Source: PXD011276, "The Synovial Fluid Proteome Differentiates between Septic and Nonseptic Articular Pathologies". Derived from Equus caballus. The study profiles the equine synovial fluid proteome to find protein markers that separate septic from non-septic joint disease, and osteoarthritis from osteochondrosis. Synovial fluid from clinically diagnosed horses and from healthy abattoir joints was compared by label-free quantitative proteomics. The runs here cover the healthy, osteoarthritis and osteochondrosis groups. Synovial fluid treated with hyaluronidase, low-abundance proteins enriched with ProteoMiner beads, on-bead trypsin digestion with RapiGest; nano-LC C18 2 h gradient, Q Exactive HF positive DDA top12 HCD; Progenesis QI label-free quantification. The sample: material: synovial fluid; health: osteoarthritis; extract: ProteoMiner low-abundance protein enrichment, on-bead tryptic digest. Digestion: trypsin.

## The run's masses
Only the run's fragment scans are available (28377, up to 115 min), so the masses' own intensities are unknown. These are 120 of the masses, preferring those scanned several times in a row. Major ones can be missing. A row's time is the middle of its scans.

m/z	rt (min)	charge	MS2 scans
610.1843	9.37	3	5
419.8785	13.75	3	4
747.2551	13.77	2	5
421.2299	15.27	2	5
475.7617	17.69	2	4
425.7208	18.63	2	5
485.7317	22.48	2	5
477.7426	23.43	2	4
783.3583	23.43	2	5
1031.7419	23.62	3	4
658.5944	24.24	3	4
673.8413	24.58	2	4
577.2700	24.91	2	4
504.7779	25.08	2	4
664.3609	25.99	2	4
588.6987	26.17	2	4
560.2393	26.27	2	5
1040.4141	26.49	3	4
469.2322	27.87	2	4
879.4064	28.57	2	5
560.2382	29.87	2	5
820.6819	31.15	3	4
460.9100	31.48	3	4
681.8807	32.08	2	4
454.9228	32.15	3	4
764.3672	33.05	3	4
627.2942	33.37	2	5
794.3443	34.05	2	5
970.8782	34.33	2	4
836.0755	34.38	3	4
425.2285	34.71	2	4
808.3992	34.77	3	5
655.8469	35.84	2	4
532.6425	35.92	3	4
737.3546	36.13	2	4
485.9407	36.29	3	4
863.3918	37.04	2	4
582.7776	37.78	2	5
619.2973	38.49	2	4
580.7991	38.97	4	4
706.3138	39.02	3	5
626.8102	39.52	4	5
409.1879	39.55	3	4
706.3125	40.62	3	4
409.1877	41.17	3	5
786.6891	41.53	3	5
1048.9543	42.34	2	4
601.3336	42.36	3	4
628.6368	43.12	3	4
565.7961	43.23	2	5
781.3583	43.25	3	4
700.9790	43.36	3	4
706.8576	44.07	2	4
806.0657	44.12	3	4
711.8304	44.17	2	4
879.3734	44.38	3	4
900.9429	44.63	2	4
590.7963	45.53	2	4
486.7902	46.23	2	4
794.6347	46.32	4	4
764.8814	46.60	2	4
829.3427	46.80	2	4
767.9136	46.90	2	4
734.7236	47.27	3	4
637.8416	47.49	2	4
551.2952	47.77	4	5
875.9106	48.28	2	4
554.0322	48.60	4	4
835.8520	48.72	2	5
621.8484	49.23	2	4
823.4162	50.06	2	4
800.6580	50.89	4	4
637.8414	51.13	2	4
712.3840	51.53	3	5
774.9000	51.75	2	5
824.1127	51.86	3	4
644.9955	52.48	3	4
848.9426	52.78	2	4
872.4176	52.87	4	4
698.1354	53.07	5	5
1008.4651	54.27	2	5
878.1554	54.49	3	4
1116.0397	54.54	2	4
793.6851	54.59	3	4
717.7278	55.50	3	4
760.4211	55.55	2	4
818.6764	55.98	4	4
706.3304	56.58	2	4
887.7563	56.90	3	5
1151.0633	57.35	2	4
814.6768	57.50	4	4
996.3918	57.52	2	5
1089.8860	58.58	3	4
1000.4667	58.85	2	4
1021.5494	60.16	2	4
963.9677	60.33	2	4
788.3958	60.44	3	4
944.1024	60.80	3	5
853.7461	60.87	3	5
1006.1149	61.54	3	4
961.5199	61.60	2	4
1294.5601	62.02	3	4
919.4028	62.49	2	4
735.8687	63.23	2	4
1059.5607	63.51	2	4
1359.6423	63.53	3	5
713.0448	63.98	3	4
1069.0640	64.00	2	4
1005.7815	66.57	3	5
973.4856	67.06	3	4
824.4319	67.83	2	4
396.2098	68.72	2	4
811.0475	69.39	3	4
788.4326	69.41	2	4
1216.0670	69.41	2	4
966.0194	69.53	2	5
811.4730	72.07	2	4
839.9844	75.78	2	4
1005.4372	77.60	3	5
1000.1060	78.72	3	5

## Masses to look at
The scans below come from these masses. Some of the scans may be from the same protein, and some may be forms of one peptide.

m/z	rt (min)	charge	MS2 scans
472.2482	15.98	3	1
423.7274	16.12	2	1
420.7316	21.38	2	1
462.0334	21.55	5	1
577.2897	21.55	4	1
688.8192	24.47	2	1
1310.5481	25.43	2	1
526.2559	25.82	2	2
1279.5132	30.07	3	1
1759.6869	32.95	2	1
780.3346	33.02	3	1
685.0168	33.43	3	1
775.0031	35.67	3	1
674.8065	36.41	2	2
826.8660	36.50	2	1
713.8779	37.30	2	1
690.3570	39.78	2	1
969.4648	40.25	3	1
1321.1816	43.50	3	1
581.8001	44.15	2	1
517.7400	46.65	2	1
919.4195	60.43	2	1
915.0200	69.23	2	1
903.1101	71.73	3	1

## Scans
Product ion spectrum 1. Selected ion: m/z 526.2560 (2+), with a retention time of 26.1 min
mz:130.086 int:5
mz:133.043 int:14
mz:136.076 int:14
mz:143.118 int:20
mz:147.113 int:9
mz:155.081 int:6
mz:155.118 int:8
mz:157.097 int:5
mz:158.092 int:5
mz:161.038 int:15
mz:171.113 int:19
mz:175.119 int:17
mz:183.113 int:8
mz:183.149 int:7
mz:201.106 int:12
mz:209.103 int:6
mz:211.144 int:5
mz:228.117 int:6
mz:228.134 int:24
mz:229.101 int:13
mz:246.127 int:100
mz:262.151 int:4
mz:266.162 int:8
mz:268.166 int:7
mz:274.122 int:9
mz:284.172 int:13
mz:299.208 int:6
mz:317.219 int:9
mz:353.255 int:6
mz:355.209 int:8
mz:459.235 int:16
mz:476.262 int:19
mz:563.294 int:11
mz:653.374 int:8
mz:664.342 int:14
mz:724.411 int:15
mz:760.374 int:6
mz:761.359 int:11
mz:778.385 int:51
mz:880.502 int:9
Likeliest peptide: C[Carbamidomethyl]INTSPGFR [99%]
From: Cartilage oligomeric matrix protein (COMP, F6U3D3)
Fragment ions:
| m/z | ion |
|---|---|
| 175.119 | y1 +R |
| 476.262 | y4 +PGF |
| 563.294 | y5 +S |
| 664.342 | y6 +T |
| 778.385 | y7 +N |
| 274.122 | b2 +C[Carbamidomethyl]I |
| 158.092 | y1-NH3 |
| 459.235 | y4-NH3 |
| 760.374 | y7-H2O |
| 761.359 | y7-NH3 |
| 133.043 | a1 |
| 246.127 | a2 |
| 155.081 | int(PG) |
| 228.134 | int(IN) |

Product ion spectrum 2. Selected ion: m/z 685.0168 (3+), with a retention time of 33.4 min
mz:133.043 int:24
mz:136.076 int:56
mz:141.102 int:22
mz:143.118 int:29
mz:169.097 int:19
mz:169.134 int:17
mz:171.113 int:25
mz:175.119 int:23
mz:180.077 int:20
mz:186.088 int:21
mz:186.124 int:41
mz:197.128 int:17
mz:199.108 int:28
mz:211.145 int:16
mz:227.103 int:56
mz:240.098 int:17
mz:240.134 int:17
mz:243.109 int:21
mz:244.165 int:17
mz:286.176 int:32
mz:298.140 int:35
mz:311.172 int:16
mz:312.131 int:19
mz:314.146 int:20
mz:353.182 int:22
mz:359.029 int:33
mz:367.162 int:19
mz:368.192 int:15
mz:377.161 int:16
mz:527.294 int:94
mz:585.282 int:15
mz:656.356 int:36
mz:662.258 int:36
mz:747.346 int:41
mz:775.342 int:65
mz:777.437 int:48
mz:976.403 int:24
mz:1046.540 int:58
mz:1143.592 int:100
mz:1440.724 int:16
Likeliest peptide: VAGGQSIPEAPPGDHLPGPTR [90%]
From: Latent-transforming growth factor beta-binding protein 2 (LTBP2, A0A3Q2GXC3)
Fragment ions:
| m/z | ion |
|---|---|
| 175.119 | y1 +R |
| 527.294 | y5 |
| 777.437 | y7 +HL |
| 1046.540 | y10 +PGD |
| 1143.592 | y11 +P |
| 1440.724 | y14 +PEA |
| 171.113 | b2 +VA |
| 143.118 | a2 |
| 186.088 | int(AGG) |
| 243.109 | int(GGQ) |
| 298.140 | int(PEA) |
| 314.146 | int(AGGQ) |
| 353.182 | int(PGPT) |
| 367.162 | int(PPGD) |

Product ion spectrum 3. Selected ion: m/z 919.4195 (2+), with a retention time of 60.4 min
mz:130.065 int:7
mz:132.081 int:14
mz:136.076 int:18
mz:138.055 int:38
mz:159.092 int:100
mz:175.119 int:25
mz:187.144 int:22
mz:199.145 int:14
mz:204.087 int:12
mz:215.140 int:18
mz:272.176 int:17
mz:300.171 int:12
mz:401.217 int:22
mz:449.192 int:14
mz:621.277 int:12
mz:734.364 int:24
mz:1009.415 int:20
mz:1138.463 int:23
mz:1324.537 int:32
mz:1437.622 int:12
Likeliest peptide: TLWLWEC[Carbamidomethyl]DITAGGC[Carbamidomethyl]R [99%]
From: Ribonuclease inhibitor (RNH1, A0A3Q2GW51)
Fragment ions:
| m/z | ion |
|---|---|
| 175.119 | y1 +R |
| 449.192 | y4 +GGC[Carbamidomethyl] |
| 621.277 | y6 +TA |
| 734.364 | y7 +I |
| 1009.415 | y9 +C[Carbamidomethyl]D |
| 1138.463 | y10 +E |
| 1324.537 | y11 +W |
| 1437.622 | y12 +L |
| 215.140 | b2 +TL |
| 401.217 | b3 +W |
| 187.144 | a2 |
| 272.176 | int(LW-CO) |
| 300.171 | int(LW) |
| 159.092 | immonium W |

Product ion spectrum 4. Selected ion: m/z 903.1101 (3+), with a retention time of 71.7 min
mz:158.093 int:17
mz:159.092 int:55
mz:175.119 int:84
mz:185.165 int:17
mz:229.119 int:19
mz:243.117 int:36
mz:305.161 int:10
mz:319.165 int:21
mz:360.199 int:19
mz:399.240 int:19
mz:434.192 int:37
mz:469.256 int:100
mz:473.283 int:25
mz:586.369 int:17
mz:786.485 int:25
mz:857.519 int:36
Likeliest peptide: VLWLGDC[Carbamidomethyl]DVSNSGC[Carbamidomethyl]SSLASLLLANR [90%]
From: Ribonuclease inhibitor (RNH1, A0A3Q2GW51)
Fragment ions:
| m/z | ion |
|---|---|
| 175.119 | y1 +R |
| 360.199 | y3 +AN |
| 473.283 | y4 +L |
| 586.369 | y5 +L |
| 786.485 | y7 +SL |
| 857.519 | y8 +A |
| 399.240 | b3 +VLW |
| 158.093 | y1-NH3 |
| 185.165 | a2 |
| 159.092 | immonium W |

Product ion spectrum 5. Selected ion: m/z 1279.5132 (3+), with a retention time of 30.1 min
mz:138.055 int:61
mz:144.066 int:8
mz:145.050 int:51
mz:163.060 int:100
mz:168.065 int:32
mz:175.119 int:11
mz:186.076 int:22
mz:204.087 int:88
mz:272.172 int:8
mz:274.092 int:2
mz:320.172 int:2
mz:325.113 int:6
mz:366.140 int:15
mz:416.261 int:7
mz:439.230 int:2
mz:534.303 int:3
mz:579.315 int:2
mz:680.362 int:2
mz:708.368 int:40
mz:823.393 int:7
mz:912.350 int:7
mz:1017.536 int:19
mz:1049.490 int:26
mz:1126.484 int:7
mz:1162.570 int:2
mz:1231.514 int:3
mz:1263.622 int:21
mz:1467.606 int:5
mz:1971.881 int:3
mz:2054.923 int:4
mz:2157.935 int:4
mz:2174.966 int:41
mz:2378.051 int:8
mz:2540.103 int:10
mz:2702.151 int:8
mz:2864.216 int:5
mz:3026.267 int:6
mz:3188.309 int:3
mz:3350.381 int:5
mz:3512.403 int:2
Likeliest peptide: YRC[Carbamidomethyl]N[Glycan:HexNAc2Hex9]DTIPEDYEIQR [90%]
From: Cartilage oligomeric matrix protein (COMP, F6U3D3)
Fragment ions:
| m/z | ion |
|---|---|
| 175.119 | y1 +R |
| 416.261 | y3 +IQ |
| 708.368 | y5 +YE |
| 823.393 | y6 +D |
| 1049.490 | y8 +PE |
| 1162.570 | y9 +I |
| 1263.622 | y10 +T |
| 320.172 | b2 +YR |
| 138.055 | ox HexNAc fragment |
| 144.066 | ox HexNAc fragment |
| 168.065 | ox HexNAc-2H2O |
| 186.076 | ox HexNAc-H2O |
| 204.087 | ox HexNAc |
| 366.140 | ox HexHexNAc |
| 1971.881 | Y0 |
| 2174.966 | Y1 |
| 2378.051 | Y2 |
| 2540.103 | Y3 |
| 2702.151 | Y4 |
| 2864.216 | Y5 |

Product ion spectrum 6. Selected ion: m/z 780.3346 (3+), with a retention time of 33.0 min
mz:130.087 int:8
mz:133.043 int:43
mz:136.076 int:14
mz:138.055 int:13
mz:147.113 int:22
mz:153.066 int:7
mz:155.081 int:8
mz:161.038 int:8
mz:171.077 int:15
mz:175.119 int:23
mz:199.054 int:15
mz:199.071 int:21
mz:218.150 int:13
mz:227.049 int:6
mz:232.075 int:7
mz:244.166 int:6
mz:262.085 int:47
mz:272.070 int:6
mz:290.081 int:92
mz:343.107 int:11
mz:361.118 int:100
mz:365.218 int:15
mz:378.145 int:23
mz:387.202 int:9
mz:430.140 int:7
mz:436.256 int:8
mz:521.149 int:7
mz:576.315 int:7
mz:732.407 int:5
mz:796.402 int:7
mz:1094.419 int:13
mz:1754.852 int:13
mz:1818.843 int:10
Likeliest peptide: C[Carbamidomethyl]EAC[Carbamidomethyl]PPGYSGPTHEGVGM[Oxidation]AFAK [90%]
From: Cartilage oligomeric matrix protein (COMP, F6U3D3)
Fragment ions:
| m/z | ion |
|---|---|
| 147.113 | y1 +K |
| 218.150 | y2 +A |
| 365.218 | y3 +F |
| 436.256 | y4 +A |
| 796.402 | y8 |
| 1818.843 | y18 |
| 290.081 | b2 +C[Carbamidomethyl]E |
| 361.118 | b3 +A |
| 521.149 | b4 +C[Carbamidomethyl] |
| 130.087 | y1-NH3 |
| 576.315 | y6-CH4SO |
| 732.407 | y8-CH4SO |
| 1754.852 | y18-CH4SO |
| 272.070 | b2-H2O |
| 343.107 | b3-H2O |
| 133.043 | a1 |
| 262.085 | a2 |
| 155.081 | int(PG) |
| 232.075 | int(AC[Carbamidomethyl]) |
| 136.076 | immonium Y |

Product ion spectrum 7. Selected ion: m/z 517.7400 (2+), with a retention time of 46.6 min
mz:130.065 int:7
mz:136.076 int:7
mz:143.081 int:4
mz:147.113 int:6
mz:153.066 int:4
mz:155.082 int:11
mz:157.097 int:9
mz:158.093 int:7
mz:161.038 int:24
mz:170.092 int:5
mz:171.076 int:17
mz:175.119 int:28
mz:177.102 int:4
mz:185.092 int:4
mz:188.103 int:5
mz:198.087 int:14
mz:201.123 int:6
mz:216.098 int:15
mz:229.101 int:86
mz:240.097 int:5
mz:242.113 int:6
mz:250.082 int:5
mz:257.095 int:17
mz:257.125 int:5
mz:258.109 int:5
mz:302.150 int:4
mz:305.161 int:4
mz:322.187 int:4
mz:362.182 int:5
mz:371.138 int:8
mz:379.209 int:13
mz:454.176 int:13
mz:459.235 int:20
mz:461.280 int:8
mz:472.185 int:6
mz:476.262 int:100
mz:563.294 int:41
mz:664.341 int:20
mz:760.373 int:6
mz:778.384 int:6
Compared with scan 1, this peptide measures about 17.03 Da lighter. The peaks in common include that scan's y1, y4, y5, y6 and y7. Shifted by that mass: scan 1's b2 to 257.095.
Likeliest peptide: C[Pyro-carbamidomethyl]INTSPGFR [75%]; else something else [25%]
From: Cartilage oligomeric matrix protein (COMP, F6U3D3), if the peptide is right
Fragment ions:
| m/z | ion |
|---|---|
| 175.119 | y1 +R |
| 322.187 | y2 +F |
| 379.209 | y3 +G |
| 476.262 | y4 +P |
| 563.294 | y5 +S |
| 664.341 | y6 +T |
| 778.384 | y7 +N |
| 257.095 | b2 +C[Pyro-carbamidomethyl]I |
| 371.138 | b3 +N |
| 472.185 | b4 +T |
| 158.093 | y1-NH3 |
| 305.161 | y2-NH3 |
| 362.182 | y3-NH3 |
| 459.235 | y4-NH3 |
| 760.373 | y7-H2O |
| 454.176 | b4-H2O |
| 229.101 | a2 |
| 155.082 | int(PG) |
| 157.097 | int(SP-CO) |
| 185.092 | int(SP) |
| 188.103 | int(NT-CO) |
| 198.087 | int(NT-H2O) |
| 216.098 | int(NT) |
| 242.113 | int(SPG) |
| 302.150 | int(PGF) |

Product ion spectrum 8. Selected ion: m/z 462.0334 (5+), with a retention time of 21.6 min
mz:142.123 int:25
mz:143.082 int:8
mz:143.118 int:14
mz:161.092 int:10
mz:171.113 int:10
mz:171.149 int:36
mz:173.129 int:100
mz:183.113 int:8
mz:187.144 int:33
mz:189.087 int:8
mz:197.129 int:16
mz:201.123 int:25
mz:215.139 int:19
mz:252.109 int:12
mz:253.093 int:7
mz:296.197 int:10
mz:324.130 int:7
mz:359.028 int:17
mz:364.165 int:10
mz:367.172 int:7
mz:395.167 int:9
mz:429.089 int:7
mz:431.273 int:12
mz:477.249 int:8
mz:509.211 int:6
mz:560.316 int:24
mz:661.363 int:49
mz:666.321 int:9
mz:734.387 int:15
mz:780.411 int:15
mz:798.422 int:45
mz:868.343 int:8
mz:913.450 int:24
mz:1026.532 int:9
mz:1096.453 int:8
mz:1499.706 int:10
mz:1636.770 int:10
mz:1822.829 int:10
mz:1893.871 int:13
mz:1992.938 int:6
Likeliest peptide: ITVVAGEHNTEEIDHTEQKR [99%]
From: Coagulation factor IX (F9, F6RFT9)
Fragment ions:
| m/z | ion |
|---|---|
| 431.273 | y3 +QKR |
| 560.316 | y4 +E |
| 661.363 | y5 +T |
| 798.422 | y6 +H |
| 913.450 | y7 +D |
| 1026.532 | y8 +I |
| 1499.706 | y12 |
| 1636.770 | y13 +H |
| 1822.829 | y15 +GE |
| 1893.871 | y16 +A |
| 1992.938 | y17 +V |
| 215.139 | b2 +IT |
| 780.411 | y6-H2O |
| 197.129 | b2-H2O |
| 296.197 | b3-H2O |
| 187.144 | a2 |
| 143.118 | int(VA-CO) |
| 171.113 | int(VA) |
| 173.129 | int(TV-CO) |
| 183.113 | int(TV-H2O) |
| 201.123 | int(TV) |
| 252.109 | int(HN) |
| 253.093 | int(DH) |
| 324.130 | int(GEH) |
| 395.167 | int(AGEH) |

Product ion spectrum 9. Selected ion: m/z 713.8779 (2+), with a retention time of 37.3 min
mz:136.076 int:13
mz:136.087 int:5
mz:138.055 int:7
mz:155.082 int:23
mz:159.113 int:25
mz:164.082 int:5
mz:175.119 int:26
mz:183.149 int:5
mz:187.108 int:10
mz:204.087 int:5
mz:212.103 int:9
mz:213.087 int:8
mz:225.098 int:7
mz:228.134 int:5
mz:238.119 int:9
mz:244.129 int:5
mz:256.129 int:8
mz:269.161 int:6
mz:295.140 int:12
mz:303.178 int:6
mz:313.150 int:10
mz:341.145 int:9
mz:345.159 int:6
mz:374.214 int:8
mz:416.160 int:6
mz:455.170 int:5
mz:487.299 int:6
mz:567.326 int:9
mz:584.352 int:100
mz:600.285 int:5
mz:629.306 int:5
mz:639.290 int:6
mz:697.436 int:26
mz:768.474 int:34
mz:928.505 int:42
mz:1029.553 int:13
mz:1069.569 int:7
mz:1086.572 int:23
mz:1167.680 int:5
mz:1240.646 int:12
Likeliest peptide: SVGPGTC[Carbamidomethyl]ALPLAQR [99%]
From: Latent-transforming growth factor beta-binding protein 2 (LTBP2, A0A3Q2GXC3)
Fragment ions:
| m/z | ion |
|---|---|
| 175.119 | y1 +R |
| 303.178 | y2 +Q |
| 374.214 | y3 +A |
| 487.299 | y4 +L |
| 584.352 | y5 +P |
| 697.436 | y6 +L |
| 768.474 | y7 +A |
| 928.505 | y8 +C[Carbamidomethyl] |
| 1029.553 | y9 +T |
| 1086.572 | y10 +G |
| 1240.646 | y12 +GP |
| 187.108 | b2 +SV |
| 244.129 | b3 +G |
| 567.326 | y5-NH3 |
| 159.113 | a2 |
| 155.082 | int(GP) |
| 212.103 | int(GPG) |
| 238.119 | int(PGT-H2O) |
| 256.129 | int(PGT) |
| 313.150 | int(GPGT) |
| 345.159 | int(C[Carbamidomethyl]AL) |
| 416.160 | int(PGTC[Carbamidomethyl]) |
| 600.285 | int(PGTC[Carbamidomethyl]AL) |

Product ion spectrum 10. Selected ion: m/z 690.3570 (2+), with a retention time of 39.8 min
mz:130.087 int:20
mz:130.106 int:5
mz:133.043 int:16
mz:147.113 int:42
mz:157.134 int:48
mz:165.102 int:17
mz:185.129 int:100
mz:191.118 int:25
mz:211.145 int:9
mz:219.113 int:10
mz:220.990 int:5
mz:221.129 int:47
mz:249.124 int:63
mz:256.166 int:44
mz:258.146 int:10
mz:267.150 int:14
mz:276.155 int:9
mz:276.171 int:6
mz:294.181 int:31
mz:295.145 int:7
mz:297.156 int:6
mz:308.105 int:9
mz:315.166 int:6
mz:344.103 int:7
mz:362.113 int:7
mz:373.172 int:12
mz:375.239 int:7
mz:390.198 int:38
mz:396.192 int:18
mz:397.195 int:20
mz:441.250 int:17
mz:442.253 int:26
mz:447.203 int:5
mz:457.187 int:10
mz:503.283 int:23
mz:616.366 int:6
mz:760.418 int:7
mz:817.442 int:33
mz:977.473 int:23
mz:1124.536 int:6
Likeliest peptide: IAAFC[Carbamidomethyl]GGSIINEK [99%]
From: Coagulation factor IX (F9, F6RFT9)
Fragment ions:
| m/z | ion |
|---|---|
| 147.113 | y1 +K |
| 276.155 | y2 +E |
| 390.198 | y3 +N |
| 503.283 | y4 +I |
| 616.366 | y5 +I |
| 760.418 | y7 +GS |
| 817.442 | y8 +G |
| 977.473 | y9 +C[Carbamidomethyl] |
| 1124.536 | y10 +F |
| 185.129 | b2 +IA |
| 256.166 | b3 +A |
| 130.087 | y1-NH3 |
| 258.146 | y2-H2O |
| 373.172 | y3-NH3 |
| 157.134 | a2 |
| 191.118 | int(AF-CO) |
| 219.113 | int(AF) |
| 308.105 | int(FC[Carbamidomethyl]) |
| 315.166 | int(GGSI) |
| 362.113 | int(C[Carbamidomethyl]GGS) |
| 133.043 | immonium C(cam) |

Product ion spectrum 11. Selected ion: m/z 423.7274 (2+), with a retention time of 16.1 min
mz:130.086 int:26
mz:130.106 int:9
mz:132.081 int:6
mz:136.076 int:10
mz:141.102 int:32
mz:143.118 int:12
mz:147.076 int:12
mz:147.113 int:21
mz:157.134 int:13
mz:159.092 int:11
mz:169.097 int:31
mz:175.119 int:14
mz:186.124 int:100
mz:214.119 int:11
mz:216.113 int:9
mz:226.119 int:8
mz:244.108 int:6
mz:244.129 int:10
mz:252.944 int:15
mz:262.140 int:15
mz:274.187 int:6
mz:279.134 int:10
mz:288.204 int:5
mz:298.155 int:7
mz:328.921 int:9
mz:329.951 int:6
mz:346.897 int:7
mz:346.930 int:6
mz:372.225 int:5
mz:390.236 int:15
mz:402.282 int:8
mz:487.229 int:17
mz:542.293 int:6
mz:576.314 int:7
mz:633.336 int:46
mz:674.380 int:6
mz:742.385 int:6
Likeliest peptide: NVGWKDK [99%]
From: Cartilage oligomeric matrix protein (COMP, F6U3D3)
Fragment ions:
| m/z | ion |
|---|---|
| 147.113 | y1 +K |
| 262.140 | y2 +D |
| 390.236 | y3 +K |
| 576.314 | y4 +W |
| 633.336 | y5 +G |
| 214.119 | b2 +NV |
| 130.086 | y1-NH3 |
| 244.129 | y2-H2O |
| 372.225 | y3-H2O |
| 186.124 | a2 |
| 216.113 | int(GW-CO) |
| 244.108 | int(GW) |
| 487.229 | int(GWKD) |
| 159.092 | immonium W |

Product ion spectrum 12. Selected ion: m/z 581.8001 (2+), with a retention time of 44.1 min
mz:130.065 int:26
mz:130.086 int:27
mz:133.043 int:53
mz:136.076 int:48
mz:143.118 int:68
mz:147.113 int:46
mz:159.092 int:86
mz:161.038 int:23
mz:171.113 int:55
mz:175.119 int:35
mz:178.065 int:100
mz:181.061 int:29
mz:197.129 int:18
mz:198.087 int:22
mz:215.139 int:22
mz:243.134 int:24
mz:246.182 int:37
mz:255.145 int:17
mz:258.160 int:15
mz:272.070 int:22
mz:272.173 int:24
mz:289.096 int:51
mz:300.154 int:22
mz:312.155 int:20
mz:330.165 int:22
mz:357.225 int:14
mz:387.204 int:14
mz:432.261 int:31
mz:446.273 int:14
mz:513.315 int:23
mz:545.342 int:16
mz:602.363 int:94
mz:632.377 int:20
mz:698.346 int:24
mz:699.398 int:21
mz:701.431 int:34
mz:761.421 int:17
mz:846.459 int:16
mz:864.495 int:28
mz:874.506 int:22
Likeliest peptide: C[Carbamidomethyl]QLESLWVK [99%]
From: Ribonuclease inhibitor (RNH1, A0A3Q2GW51)
Fragment ions:
| m/z | ion |
|---|---|
| 147.113 | y1 +K |
| 246.182 | y2 +V |
| 432.261 | y3 +W |
| 545.342 | y4 +L |
| 632.377 | y5 +S |
| 761.421 | y6 +E |
| 874.506 | y7 +L |
| 289.096 | b2 +C[Carbamidomethyl]Q |
| 130.086 | y1-NH3 |
| 272.070 | b2-NH3 |
| 133.043 | a1 |
| 312.155 | int(LES-H2O) |
| 330.165 | int(LES) |
| 387.204 | int(SLW) |
| 159.092 | immonium W |

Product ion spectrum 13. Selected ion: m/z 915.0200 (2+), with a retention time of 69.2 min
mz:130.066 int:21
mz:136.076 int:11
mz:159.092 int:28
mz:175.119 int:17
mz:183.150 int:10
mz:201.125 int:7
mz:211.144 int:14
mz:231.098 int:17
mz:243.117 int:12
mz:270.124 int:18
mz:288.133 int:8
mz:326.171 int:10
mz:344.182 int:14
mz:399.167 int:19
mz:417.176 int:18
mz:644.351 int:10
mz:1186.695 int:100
Likeliest peptide: WTELLPLIQQYAVVR [90%]
From: Ribonuclease inhibitor (RNH1, A0A3Q2GW51)
Fragment ions:
| m/z | ion |
|---|---|
| 175.119 | y1 +R |
| 1186.695 | y10 |
| 288.133 | b2 +WT |
| 417.176 | b3 +E |
| 270.124 | b2-H2O |
| 399.167 | b3-H2O |
| 183.150 | int(LP-CO) |
| 211.144 | int(LP) |
| 231.098 | int(TE) |
| 326.171 | int(TEL-H2O) |
| 344.182 | int(TEL) |
| 136.076 | immonium Y |
| 159.092 | immonium W |

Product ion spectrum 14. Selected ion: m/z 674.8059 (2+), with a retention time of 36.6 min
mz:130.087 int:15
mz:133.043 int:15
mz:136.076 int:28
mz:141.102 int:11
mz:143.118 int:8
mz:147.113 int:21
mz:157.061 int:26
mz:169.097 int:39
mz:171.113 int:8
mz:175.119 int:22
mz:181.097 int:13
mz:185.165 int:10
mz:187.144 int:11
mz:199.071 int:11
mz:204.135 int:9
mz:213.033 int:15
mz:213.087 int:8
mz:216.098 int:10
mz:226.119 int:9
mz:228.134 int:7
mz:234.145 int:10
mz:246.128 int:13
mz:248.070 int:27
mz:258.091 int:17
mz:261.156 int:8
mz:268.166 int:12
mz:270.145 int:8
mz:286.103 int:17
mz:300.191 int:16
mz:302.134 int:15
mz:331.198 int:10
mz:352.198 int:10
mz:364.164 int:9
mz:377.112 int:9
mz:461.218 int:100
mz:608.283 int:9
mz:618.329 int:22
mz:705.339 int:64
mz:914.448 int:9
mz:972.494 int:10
Likeliest peptide: SC[Carbamidomethyl]EPAVPFPC[Carbamidomethyl]GK [99%]
From: Coagulation factor IX (F9, F6RFT9)
Fragment ions:
| m/z | ion |
|---|---|
| 147.113 | y1 +K |
| 204.135 | y2 +G |
| 364.164 | y3 +C[Carbamidomethyl] |
| 461.218 | y4 +P |
| 608.283 | y5 +F |
| 705.339 | y6 +P |
| 972.494 | y9 +PAV |
| 248.070 | b2 +SC[Carbamidomethyl] |
| 377.112 | b3 +E |
| 130.087 | y1-NH3 |
| 268.166 | int(PAV) |
| 133.043 | immonium C(cam) |

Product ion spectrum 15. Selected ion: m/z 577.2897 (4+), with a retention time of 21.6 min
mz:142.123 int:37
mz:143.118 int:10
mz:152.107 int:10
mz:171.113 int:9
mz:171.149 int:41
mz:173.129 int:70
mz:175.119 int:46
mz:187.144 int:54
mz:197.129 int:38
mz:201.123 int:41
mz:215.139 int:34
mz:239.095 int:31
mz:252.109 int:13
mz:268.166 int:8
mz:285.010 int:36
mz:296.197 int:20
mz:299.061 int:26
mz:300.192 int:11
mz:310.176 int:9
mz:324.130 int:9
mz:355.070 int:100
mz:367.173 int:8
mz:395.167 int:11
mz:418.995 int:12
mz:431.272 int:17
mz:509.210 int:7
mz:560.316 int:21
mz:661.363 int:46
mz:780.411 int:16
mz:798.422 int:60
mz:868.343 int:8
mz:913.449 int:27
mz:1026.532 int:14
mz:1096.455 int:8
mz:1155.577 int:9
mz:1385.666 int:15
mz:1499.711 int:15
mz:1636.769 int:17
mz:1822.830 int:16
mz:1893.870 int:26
Same neutral mass as scan 8, at another charge and at about the same time. Shared peaks include scan 8's y5, y6, y7, y8, y12, y13, y15 and y16.
Likeliest peptide: ITVVAGEHNTEEIDHTEQKR [99%]
From: Coagulation factor IX (F9, F6RFT9)
Fragment ions:
| m/z | ion |
|---|---|
| 175.119 | y1 +R |
| 431.272 | y3 +QK |
| 560.316 | y4 +E |
| 661.363 | y5 +T |
| 798.422 | y6 +H |
| 913.449 | y7 +D |
| 1026.532 | y8 +I |
| 1155.577 | y9 +E |
| 1385.666 | y11 +TE |
| 1499.711 | y12 +N |
| 1636.769 | y13 +H |
| 1822.830 | y15 +GE |
| 1893.870 | y16 +A |
| 215.139 | b2 +IT |
| 780.411 | y6-H2O |
| 197.129 | b2-H2O |
| 296.197 | b3-H2O |
| 187.144 | a2 |
| 143.118 | int(VA-CO) |
| 171.113 | int(VA) |
| 173.129 | int(TV-CO) |
| 201.123 | int(TV) |
| 252.109 | int(HN) |
| 300.192 | int(TVV) |
| 324.130 | int(GEH) |
| 395.167 | int(AGEH) |

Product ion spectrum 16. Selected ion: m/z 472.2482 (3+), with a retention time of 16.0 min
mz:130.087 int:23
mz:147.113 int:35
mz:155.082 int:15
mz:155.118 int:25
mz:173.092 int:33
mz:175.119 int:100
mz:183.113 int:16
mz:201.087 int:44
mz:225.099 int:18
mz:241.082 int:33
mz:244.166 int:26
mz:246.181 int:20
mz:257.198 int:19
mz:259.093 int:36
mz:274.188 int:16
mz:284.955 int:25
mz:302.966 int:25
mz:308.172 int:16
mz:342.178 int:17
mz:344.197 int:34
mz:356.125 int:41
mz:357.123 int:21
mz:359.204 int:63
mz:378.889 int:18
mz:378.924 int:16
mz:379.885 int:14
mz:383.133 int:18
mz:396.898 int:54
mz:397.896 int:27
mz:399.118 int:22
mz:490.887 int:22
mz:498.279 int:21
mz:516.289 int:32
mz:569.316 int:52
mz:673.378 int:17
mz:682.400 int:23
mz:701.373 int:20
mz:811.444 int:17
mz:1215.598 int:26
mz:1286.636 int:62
Likeliest peptide: KAEEEELARPSR [90%]
From: Latent-transforming growth factor beta-binding protein 2 (LTBP2, A0A3Q2GXC3)
Fragment ions:
| m/z | ion |
|---|---|
| 175.119 | y1 +R |
| 359.204 | y3 +PS |
| 1215.598 | y10 |
| 1286.636 | y11 +A |
| 342.178 | y3-NH3 |
| 498.279 | y4-NH3 |
| 569.316 | y5-NH3 |
| 682.400 | y6-NH3 |
| 811.444 | y7-NH3 |
| 183.113 | b2-NH3 |

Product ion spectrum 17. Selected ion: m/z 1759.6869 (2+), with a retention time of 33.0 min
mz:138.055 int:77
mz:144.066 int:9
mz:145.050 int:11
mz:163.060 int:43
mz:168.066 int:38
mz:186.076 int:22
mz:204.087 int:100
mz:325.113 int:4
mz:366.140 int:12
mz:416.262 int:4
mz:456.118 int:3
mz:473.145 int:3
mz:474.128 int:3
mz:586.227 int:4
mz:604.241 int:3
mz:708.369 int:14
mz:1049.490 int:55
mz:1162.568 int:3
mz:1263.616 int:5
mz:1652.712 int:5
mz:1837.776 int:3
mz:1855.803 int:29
Likeliest peptide: C[Carbamidomethyl]N[Glycan:HexNAc2Hex9]DTIPEDYEIQR at M+1 [90%]
From: Cartilage oligomeric matrix protein (COMP, F6U3D3)
Fragment ions:
| m/z | ion |
|---|---|
| 416.262 | y3 +IQR |
| 708.369 | y5 +YE |
| 1049.490 | y8 +PED |
| 1162.568 | y9 +I |
| 1263.616 | y10 +T |
| 604.241 | b5 |
| 473.145 | b4-H2O |
| 474.128 | b4-NH3 |
| 586.227 | b5-H2O |
| 138.055 | ox HexNAc fragment |
| 144.066 | ox HexNAc fragment |
| 168.066 | ox HexNAc-2H2O |
| 186.076 | ox HexNAc-H2O |
| 204.087 | ox HexNAc |
| 366.140 | ox HexHexNAc |
| 1652.712 | Y0 |
| 1855.803 | Y1 |

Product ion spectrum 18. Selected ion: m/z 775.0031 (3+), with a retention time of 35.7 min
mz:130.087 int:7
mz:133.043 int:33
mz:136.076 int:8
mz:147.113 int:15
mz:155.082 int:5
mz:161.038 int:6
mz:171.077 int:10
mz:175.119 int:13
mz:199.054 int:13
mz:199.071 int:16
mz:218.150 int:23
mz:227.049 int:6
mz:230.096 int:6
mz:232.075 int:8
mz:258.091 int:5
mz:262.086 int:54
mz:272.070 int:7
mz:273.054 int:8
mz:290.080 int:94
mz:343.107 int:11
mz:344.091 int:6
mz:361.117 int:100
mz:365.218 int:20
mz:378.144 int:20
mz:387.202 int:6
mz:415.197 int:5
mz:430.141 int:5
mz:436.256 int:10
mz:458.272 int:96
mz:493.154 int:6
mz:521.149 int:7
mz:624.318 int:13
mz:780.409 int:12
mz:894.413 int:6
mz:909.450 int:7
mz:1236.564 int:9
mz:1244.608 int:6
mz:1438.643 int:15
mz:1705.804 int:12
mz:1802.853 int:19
Compared with scan 6, the neutral mass is about 15.99 Da lighter. Shared peaks include that scan's b2, b3, b4, y1, y2, y3 and y4. Moved by the same mass: that scan's y8 to 780.409, y18 to 1802.853.
Likeliest peptide: C[Carbamidomethyl]EAC[Carbamidomethyl]PPGYSGPTHEGVGMAFAK [99%]
From: Cartilage oligomeric matrix protein (COMP, F6U3D3)
Fragment ions:
| m/z | ion |
|---|---|
| 147.113 | y1 +K |
| 218.150 | y2 +A |
| 365.218 | y3 +F |
| 436.256 | y4 +A |
| 624.318 | y6 +GM |
| 780.409 | y8 +GV |
| 909.450 | y9 +E |
| 1244.608 | y12 +PTH |
| 1705.804 | y17 |
| 1802.853 | y18 +P |
| 290.080 | b2 +C[Carbamidomethyl]E |
| 361.117 | b3 +A |
| 521.149 | b4 +C[Carbamidomethyl] |
| 130.087 | y1-NH3 |
| 272.070 | b2-H2O |
| 343.107 | b3-H2O |
| 133.043 | a1 |
| 262.086 | a2 |
| 493.154 | a4 |
| 155.082 | int(PG) |
| 230.096 | int(C[Carbamidomethyl]P-CO) |
| 232.075 | int(AC[Carbamidomethyl]) |
| 258.091 | int(C[Carbamidomethyl]P) |
| 415.197 | int(PPGY) |
| 136.076 | immonium Y |

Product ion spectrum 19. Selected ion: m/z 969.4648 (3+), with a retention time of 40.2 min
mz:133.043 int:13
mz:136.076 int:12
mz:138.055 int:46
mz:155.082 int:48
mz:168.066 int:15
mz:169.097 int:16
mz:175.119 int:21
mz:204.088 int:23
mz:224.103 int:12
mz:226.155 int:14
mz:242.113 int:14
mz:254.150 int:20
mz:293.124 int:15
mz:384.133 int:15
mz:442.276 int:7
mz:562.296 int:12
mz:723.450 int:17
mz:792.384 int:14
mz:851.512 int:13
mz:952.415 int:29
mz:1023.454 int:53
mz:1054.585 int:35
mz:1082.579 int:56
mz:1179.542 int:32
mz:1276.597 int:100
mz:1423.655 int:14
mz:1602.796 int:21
Likeliest peptide: VSVRPLAQC[Carbamidomethyl]APGSC[Carbamidomethyl]FPGVAC[Carbamidomethyl]TQ[Deamidated]TASGAR [85%]; else something else [15%]
From: Cartilage oligomeric matrix protein (COMP, F6U3D3)
Fragment ions:
| m/z | ion |
|---|---|
| 175.119 | y1 +R |
| 562.296 | y6 |
| 792.384 | y8 +TQ[Deamidated] |
| 952.415 | y9 +C[Carbamidomethyl] |
| 1023.454 | y10 +A |
| 1179.542 | y12 +GV |
| 1276.597 | y13 +P |
| 1423.655 | y14 +F |
| 442.276 | b4 |
| 723.450 | b7 +PLA |
| 851.512 | b8 +Q |
| 1082.579 | b10 +C[Carbamidomethyl]A |
| 169.097 | b2-H2O |
| 1054.585 | a10 |
| 155.082 | int(PG) |
| 224.103 | int(PGS-H2O) |
| 242.113 | int(PGS) |
| 254.150 | int(PGV) |
| 133.043 | immonium C(cam) |

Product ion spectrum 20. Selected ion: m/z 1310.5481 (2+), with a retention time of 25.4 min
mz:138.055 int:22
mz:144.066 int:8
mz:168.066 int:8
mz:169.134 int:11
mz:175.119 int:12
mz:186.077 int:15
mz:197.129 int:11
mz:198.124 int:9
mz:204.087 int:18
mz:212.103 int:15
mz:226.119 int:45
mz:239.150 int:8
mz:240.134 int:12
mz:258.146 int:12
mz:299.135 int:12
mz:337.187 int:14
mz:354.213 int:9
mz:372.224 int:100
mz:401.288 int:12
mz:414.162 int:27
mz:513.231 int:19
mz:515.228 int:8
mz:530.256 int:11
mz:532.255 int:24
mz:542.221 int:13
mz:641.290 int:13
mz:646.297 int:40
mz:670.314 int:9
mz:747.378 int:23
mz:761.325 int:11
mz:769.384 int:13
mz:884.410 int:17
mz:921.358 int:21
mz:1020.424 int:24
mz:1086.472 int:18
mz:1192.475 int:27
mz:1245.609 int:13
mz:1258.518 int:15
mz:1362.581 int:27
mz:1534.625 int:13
Likeliest peptide: VPNSDQKDSDGDGIGDVC[Carbamidomethyl]DNC[Carbamidomethyl]PQK [99%]
From: Cartilage oligomeric matrix protein (COMP, F6U3D3)
Fragment ions:
| m/z | ion |
|---|---|
| 372.224 | y3 +PQK |
| 532.255 | y4 +C[Carbamidomethyl] |
| 646.297 | y5 +N |
| 761.325 | y6 +D |
| 921.358 | y7 +C[Carbamidomethyl] |
| 1020.424 | y8 +V |
| 1192.475 | y10 +GD |
| 1362.581 | y12 +GI |
| 1534.625 | y14 +GD |
| 197.129 | b2 +VP |
| 513.231 | b5 +NSD |
| 641.290 | b6 +Q |
| 769.384 | b7 +K |
| 884.410 | b8 +D |
| 1086.472 | b10 +SD |
| 1258.518 | b12 +GD |
| 258.146 | y2-NH3 |
| 354.213 | y3-H2O |
| 515.228 | y4-NH3 |
| 169.134 | a2 |
| 198.124 | int(PQ-CO) |
| 212.103 | int(PN) |
| 226.119 | int(PQ) |
| 299.135 | int(PNS) |
| 414.162 | int(PNSD) |
| 542.221 | int(PNSDQ) |
| 670.314 | int(PNSDQK) |

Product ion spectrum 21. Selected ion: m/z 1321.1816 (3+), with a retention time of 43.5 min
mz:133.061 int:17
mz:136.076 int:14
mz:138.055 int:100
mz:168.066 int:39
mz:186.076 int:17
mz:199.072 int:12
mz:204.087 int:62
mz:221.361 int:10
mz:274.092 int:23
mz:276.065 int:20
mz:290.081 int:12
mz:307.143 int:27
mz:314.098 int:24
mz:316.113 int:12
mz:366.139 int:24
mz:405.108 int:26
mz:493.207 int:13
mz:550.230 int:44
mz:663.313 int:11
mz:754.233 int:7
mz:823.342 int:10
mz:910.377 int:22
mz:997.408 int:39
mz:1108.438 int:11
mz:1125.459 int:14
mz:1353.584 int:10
Likeliest peptide: DC[Carbamidomethyl]EEGYQPSPLGHTC[Carbamidomethyl]EDVDEC[Carbamidomethyl]EDLQSSC[Carbamidomethyl]LGGEC[Carbamidomethyl]K at M+1 [90%]
From: Latent-transforming growth factor beta-binding protein 2 (LTBP2, A0A3Q2GXC3)
Fragment ions:
| m/z | ion |
|---|---|
| 307.143 | y2 +C[Carbamidomethyl]K |
| 493.207 | y4 +GE |
| 550.230 | y5 +G |
| 663.313 | y6 +L |
| 823.342 | y7 +C[Carbamidomethyl] |
| 910.377 | y8 +S |
| 997.408 | y9 +S |
| 1125.459 | y10 +Q |
| 1353.584 | y12 +DL |
| 276.065 | b2 +DC[Carbamidomethyl] |
| 405.108 | b3 +E |
| 754.233 | b6 +EGY |
| 1108.438 | y10-NH3 |
| 290.081 | int(C[Carbamidomethyl]E) |
| 316.113 | int(EEG) |
| 136.076 | immonium Y |

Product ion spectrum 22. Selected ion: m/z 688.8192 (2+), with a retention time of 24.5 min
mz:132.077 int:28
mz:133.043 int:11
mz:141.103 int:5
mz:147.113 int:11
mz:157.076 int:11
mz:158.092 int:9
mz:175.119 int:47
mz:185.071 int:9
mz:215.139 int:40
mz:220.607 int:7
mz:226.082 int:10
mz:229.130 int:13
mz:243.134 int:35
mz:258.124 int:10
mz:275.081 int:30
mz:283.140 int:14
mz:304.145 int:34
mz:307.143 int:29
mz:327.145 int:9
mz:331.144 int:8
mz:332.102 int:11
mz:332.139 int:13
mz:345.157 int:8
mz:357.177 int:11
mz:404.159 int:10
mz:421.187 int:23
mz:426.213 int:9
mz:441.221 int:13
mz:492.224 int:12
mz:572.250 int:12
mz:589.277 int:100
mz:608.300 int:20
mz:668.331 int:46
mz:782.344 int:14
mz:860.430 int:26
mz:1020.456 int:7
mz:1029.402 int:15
Likeliest peptide: LENC[Carbamidomethyl]GLTPANC[Carbamidomethyl]K [99%]
From: Ribonuclease inhibitor (RNH1, A0A3Q2GW51)
Fragment ions:
| m/z | ion |
|---|---|
| 147.113 | y1 +K |
| 307.143 | y2 +C[Carbamidomethyl] |
| 421.187 | y3 +N |
| 492.224 | y4 +A |
| 589.277 | y5 +P |
| 860.430 | y8 +GLT |
| 1020.456 | y9 +C[Carbamidomethyl] |
| 243.134 | b2 +LE |
| 357.177 | b3 +N |
| 404.159 | y3-NH3 |
| 572.250 | y5-NH3 |
| 215.139 | a2 |
| 275.081 | int(NC[Carbamidomethyl]) |
| 283.140 | int(PAN) |
| 331.144 | int(C[Carbamidomethyl]GL) |
| 332.102 | int(NC[Carbamidomethyl]G) |
| 133.043 | immonium C(cam) |

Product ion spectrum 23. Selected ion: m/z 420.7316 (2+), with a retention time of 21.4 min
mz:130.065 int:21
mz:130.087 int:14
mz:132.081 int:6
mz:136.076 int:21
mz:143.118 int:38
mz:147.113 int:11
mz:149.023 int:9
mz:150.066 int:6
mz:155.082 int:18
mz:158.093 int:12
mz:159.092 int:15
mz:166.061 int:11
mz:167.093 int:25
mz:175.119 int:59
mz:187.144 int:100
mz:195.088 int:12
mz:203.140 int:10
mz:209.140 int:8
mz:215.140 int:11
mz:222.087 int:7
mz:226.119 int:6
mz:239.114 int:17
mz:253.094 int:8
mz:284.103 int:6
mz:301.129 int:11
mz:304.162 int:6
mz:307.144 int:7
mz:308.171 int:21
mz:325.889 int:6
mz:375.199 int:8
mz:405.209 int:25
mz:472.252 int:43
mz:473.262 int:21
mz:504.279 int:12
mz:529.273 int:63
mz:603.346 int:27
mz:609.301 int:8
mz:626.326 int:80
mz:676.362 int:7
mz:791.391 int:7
Likeliest peptide: TLPGPAER [99%]
From: Latent-transforming growth factor beta-binding protein 2 (LTBP2, A0A3Q2GXC3)
Fragment ions:
| m/z | ion |
|---|---|
| 175.119 | y1 +R |
| 304.162 | y2 +E |
| 375.199 | y3 +A |
| 472.252 | y4 +P |
| 529.273 | y5 +G |
| 626.326 | y6 +P |
| 215.140 | b2 +TL |
| 158.093 | y1-NH3 |
| 609.301 | y6-NH3 |
| 187.144 | a2 |
| 155.082 | int(PG) |
| 226.119 | int(GPA) |

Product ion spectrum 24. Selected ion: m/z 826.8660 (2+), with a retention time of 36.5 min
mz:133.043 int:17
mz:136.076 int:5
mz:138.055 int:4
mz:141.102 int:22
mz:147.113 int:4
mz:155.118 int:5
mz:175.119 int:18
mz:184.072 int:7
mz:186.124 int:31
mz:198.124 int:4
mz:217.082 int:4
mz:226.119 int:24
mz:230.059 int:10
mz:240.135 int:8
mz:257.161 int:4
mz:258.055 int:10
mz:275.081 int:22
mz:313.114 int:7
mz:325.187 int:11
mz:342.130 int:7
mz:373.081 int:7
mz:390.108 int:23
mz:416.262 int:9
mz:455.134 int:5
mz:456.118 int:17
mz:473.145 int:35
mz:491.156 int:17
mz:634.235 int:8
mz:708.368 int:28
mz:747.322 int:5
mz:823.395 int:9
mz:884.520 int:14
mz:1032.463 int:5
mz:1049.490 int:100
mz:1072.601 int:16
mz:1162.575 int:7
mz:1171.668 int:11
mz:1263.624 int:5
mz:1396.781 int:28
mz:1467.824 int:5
Likeliest peptide: C[Carbamidomethyl]NDTIPEDYEIQR [99%]
From: Cartilage oligomeric matrix protein (COMP, F6U3D3)
Fragment ions:
| m/z | ion |
|---|---|
| 175.119 | y1 +R |
| 416.262 | y3 +IQ |
| 708.368 | y5 +YE |
| 823.395 | y6 +D |
| 1049.490 | y8 +PE |
| 1162.575 | y9 +I |
| 1263.624 | y10 +T |
| 275.081 | b2 +C[Carbamidomethyl]N |
| 390.108 | b3 +D |
| 491.156 | b4 +T |
| 1032.463 | y8-NH3 |
| 258.055 | b2-NH3 |
| 373.081 | b3-NH3 |
| 473.145 | b4-H2O |
| 133.043 | a1 |
| 217.082 | int(DT) |
| 342.130 | int(PED) |
| 634.235 | int(PEDYE) |
| 747.322 | int(PEDYEI) |
| 136.076 | immonium Y |

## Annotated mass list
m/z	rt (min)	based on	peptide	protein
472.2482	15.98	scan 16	KAEEEELARPSR	LTBP2
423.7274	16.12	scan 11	NVGWKDK	COMP
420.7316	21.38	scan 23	TLPGPAER	LTBP2
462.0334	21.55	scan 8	ITVVAGEHNTEEIDHTEQKR	Coagulation factor IX (F6RFT9)
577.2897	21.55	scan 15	ITVVAGEHNTEEIDHTEQKR	Coagulation factor IX (F6RFT9)
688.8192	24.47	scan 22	LENC[Carbamidomethyl]GLTPANC[Carbamidomethyl]K	RNH1
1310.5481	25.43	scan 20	VPNSDQKDSDGDGIGDVC[Carbamidomethyl]DNC[Carbamidomethyl]PQK	COMP
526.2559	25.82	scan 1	C[Carbamidomethyl]INTSPGFR	COMP
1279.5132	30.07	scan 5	YRC[Carbamidomethyl]N[Glycan:HexNAc2Hex9]DTIPEDYEIQR	COMP
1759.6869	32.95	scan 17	C[Carbamidomethyl]N[Glycan:HexNAc2Hex9]DTIPEDYEIQR at M+1	COMP
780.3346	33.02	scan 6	C[Carbamidomethyl]EAC[Carbamidomethyl]PPGYSGPTHEGVGM[Oxidation]AFAK	COMP
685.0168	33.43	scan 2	VAGGQSIPEAPPGDHLPGPTR	LTBP2
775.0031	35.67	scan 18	C[Carbamidomethyl]EAC[Carbamidomethyl]PPGYSGPTHEGVGMAFAK	COMP
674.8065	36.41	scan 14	SC[Carbamidomethyl]EPAVPFPC[Carbamidomethyl]GK	Coagulation factor IX (F6RFT9)
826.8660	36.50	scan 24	C[Carbamidomethyl]NDTIPEDYEIQR	COMP
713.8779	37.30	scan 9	SVGPGTC[Carbamidomethyl]ALPLAQR	LTBP2
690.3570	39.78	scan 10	IAAFC[Carbamidomethyl]GGSIINEK	Coagulation factor IX (F6RFT9)
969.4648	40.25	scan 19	VSVRPLAQC[Carbamidomethyl]APGSC[Carbamidomethyl]FPGVAC[Carbamidomethyl]TQ[Deamidated]TASGAR	COMP
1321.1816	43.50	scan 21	DC[Carbamidomethyl]EEGYQPSPLGHTC[Carbamidomethyl]EDVDEC[Carbamidomethyl]EDLQSSC[Carbamidomethyl]LGGEC[Carbamidomethyl]K at M+1	LTBP2
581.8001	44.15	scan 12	C[Carbamidomethyl]QLESLWVK	RNH1
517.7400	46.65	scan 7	C[Pyro-carbamidomethyl]INTSPGFR (uncertain)	COMP, if the peptide is right
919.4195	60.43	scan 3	TLWLWEC[Carbamidomethyl]DITAGGC[Carbamidomethyl]R	RNH1
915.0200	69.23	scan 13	WTELLPLIQQYAVVR	RNH1
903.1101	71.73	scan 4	VLWLGDC[Carbamidomethyl]DVSNSGC[Carbamidomethyl]SSLASLLLANR	RNH1

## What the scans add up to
- Scans 1, 5, 6, 11, 17, 18, 19, 20 and 24: 7 peptides of Cartilage oligomeric matrix protein (COMP, F6U3D3). These scans cover residues 87-114, 146-176, 394-417, 677-683 and 743-757 of its 761 residues. Scan 7 may belong here too.
- Scans 2, 9, 16, 21 and 23: 5 peptides of Latent-transforming growth factor beta-binding protein 2 (LTBP2, A0A3Q2GXC3). These scans cover residues 671-684, 737-748, 757-764, 1117-1150 and 1388-1408 of its 1848 residues.
- Scans 3, 4, 12, 13 and 22: 5 peptides of Ribonuclease inhibitor (RNH1, A0A3Q2GW51). These scans cover residues 242-256, 428-439, 482-496, 535-543 and 596-620 of its 683 residues.
- Scans 8, 10, 14 and 15: 3 peptides of Coagulation factor IX (F9, F6RFT9). These scans cover residues 169-180, 244-256 and 271-290 of its 457 residues.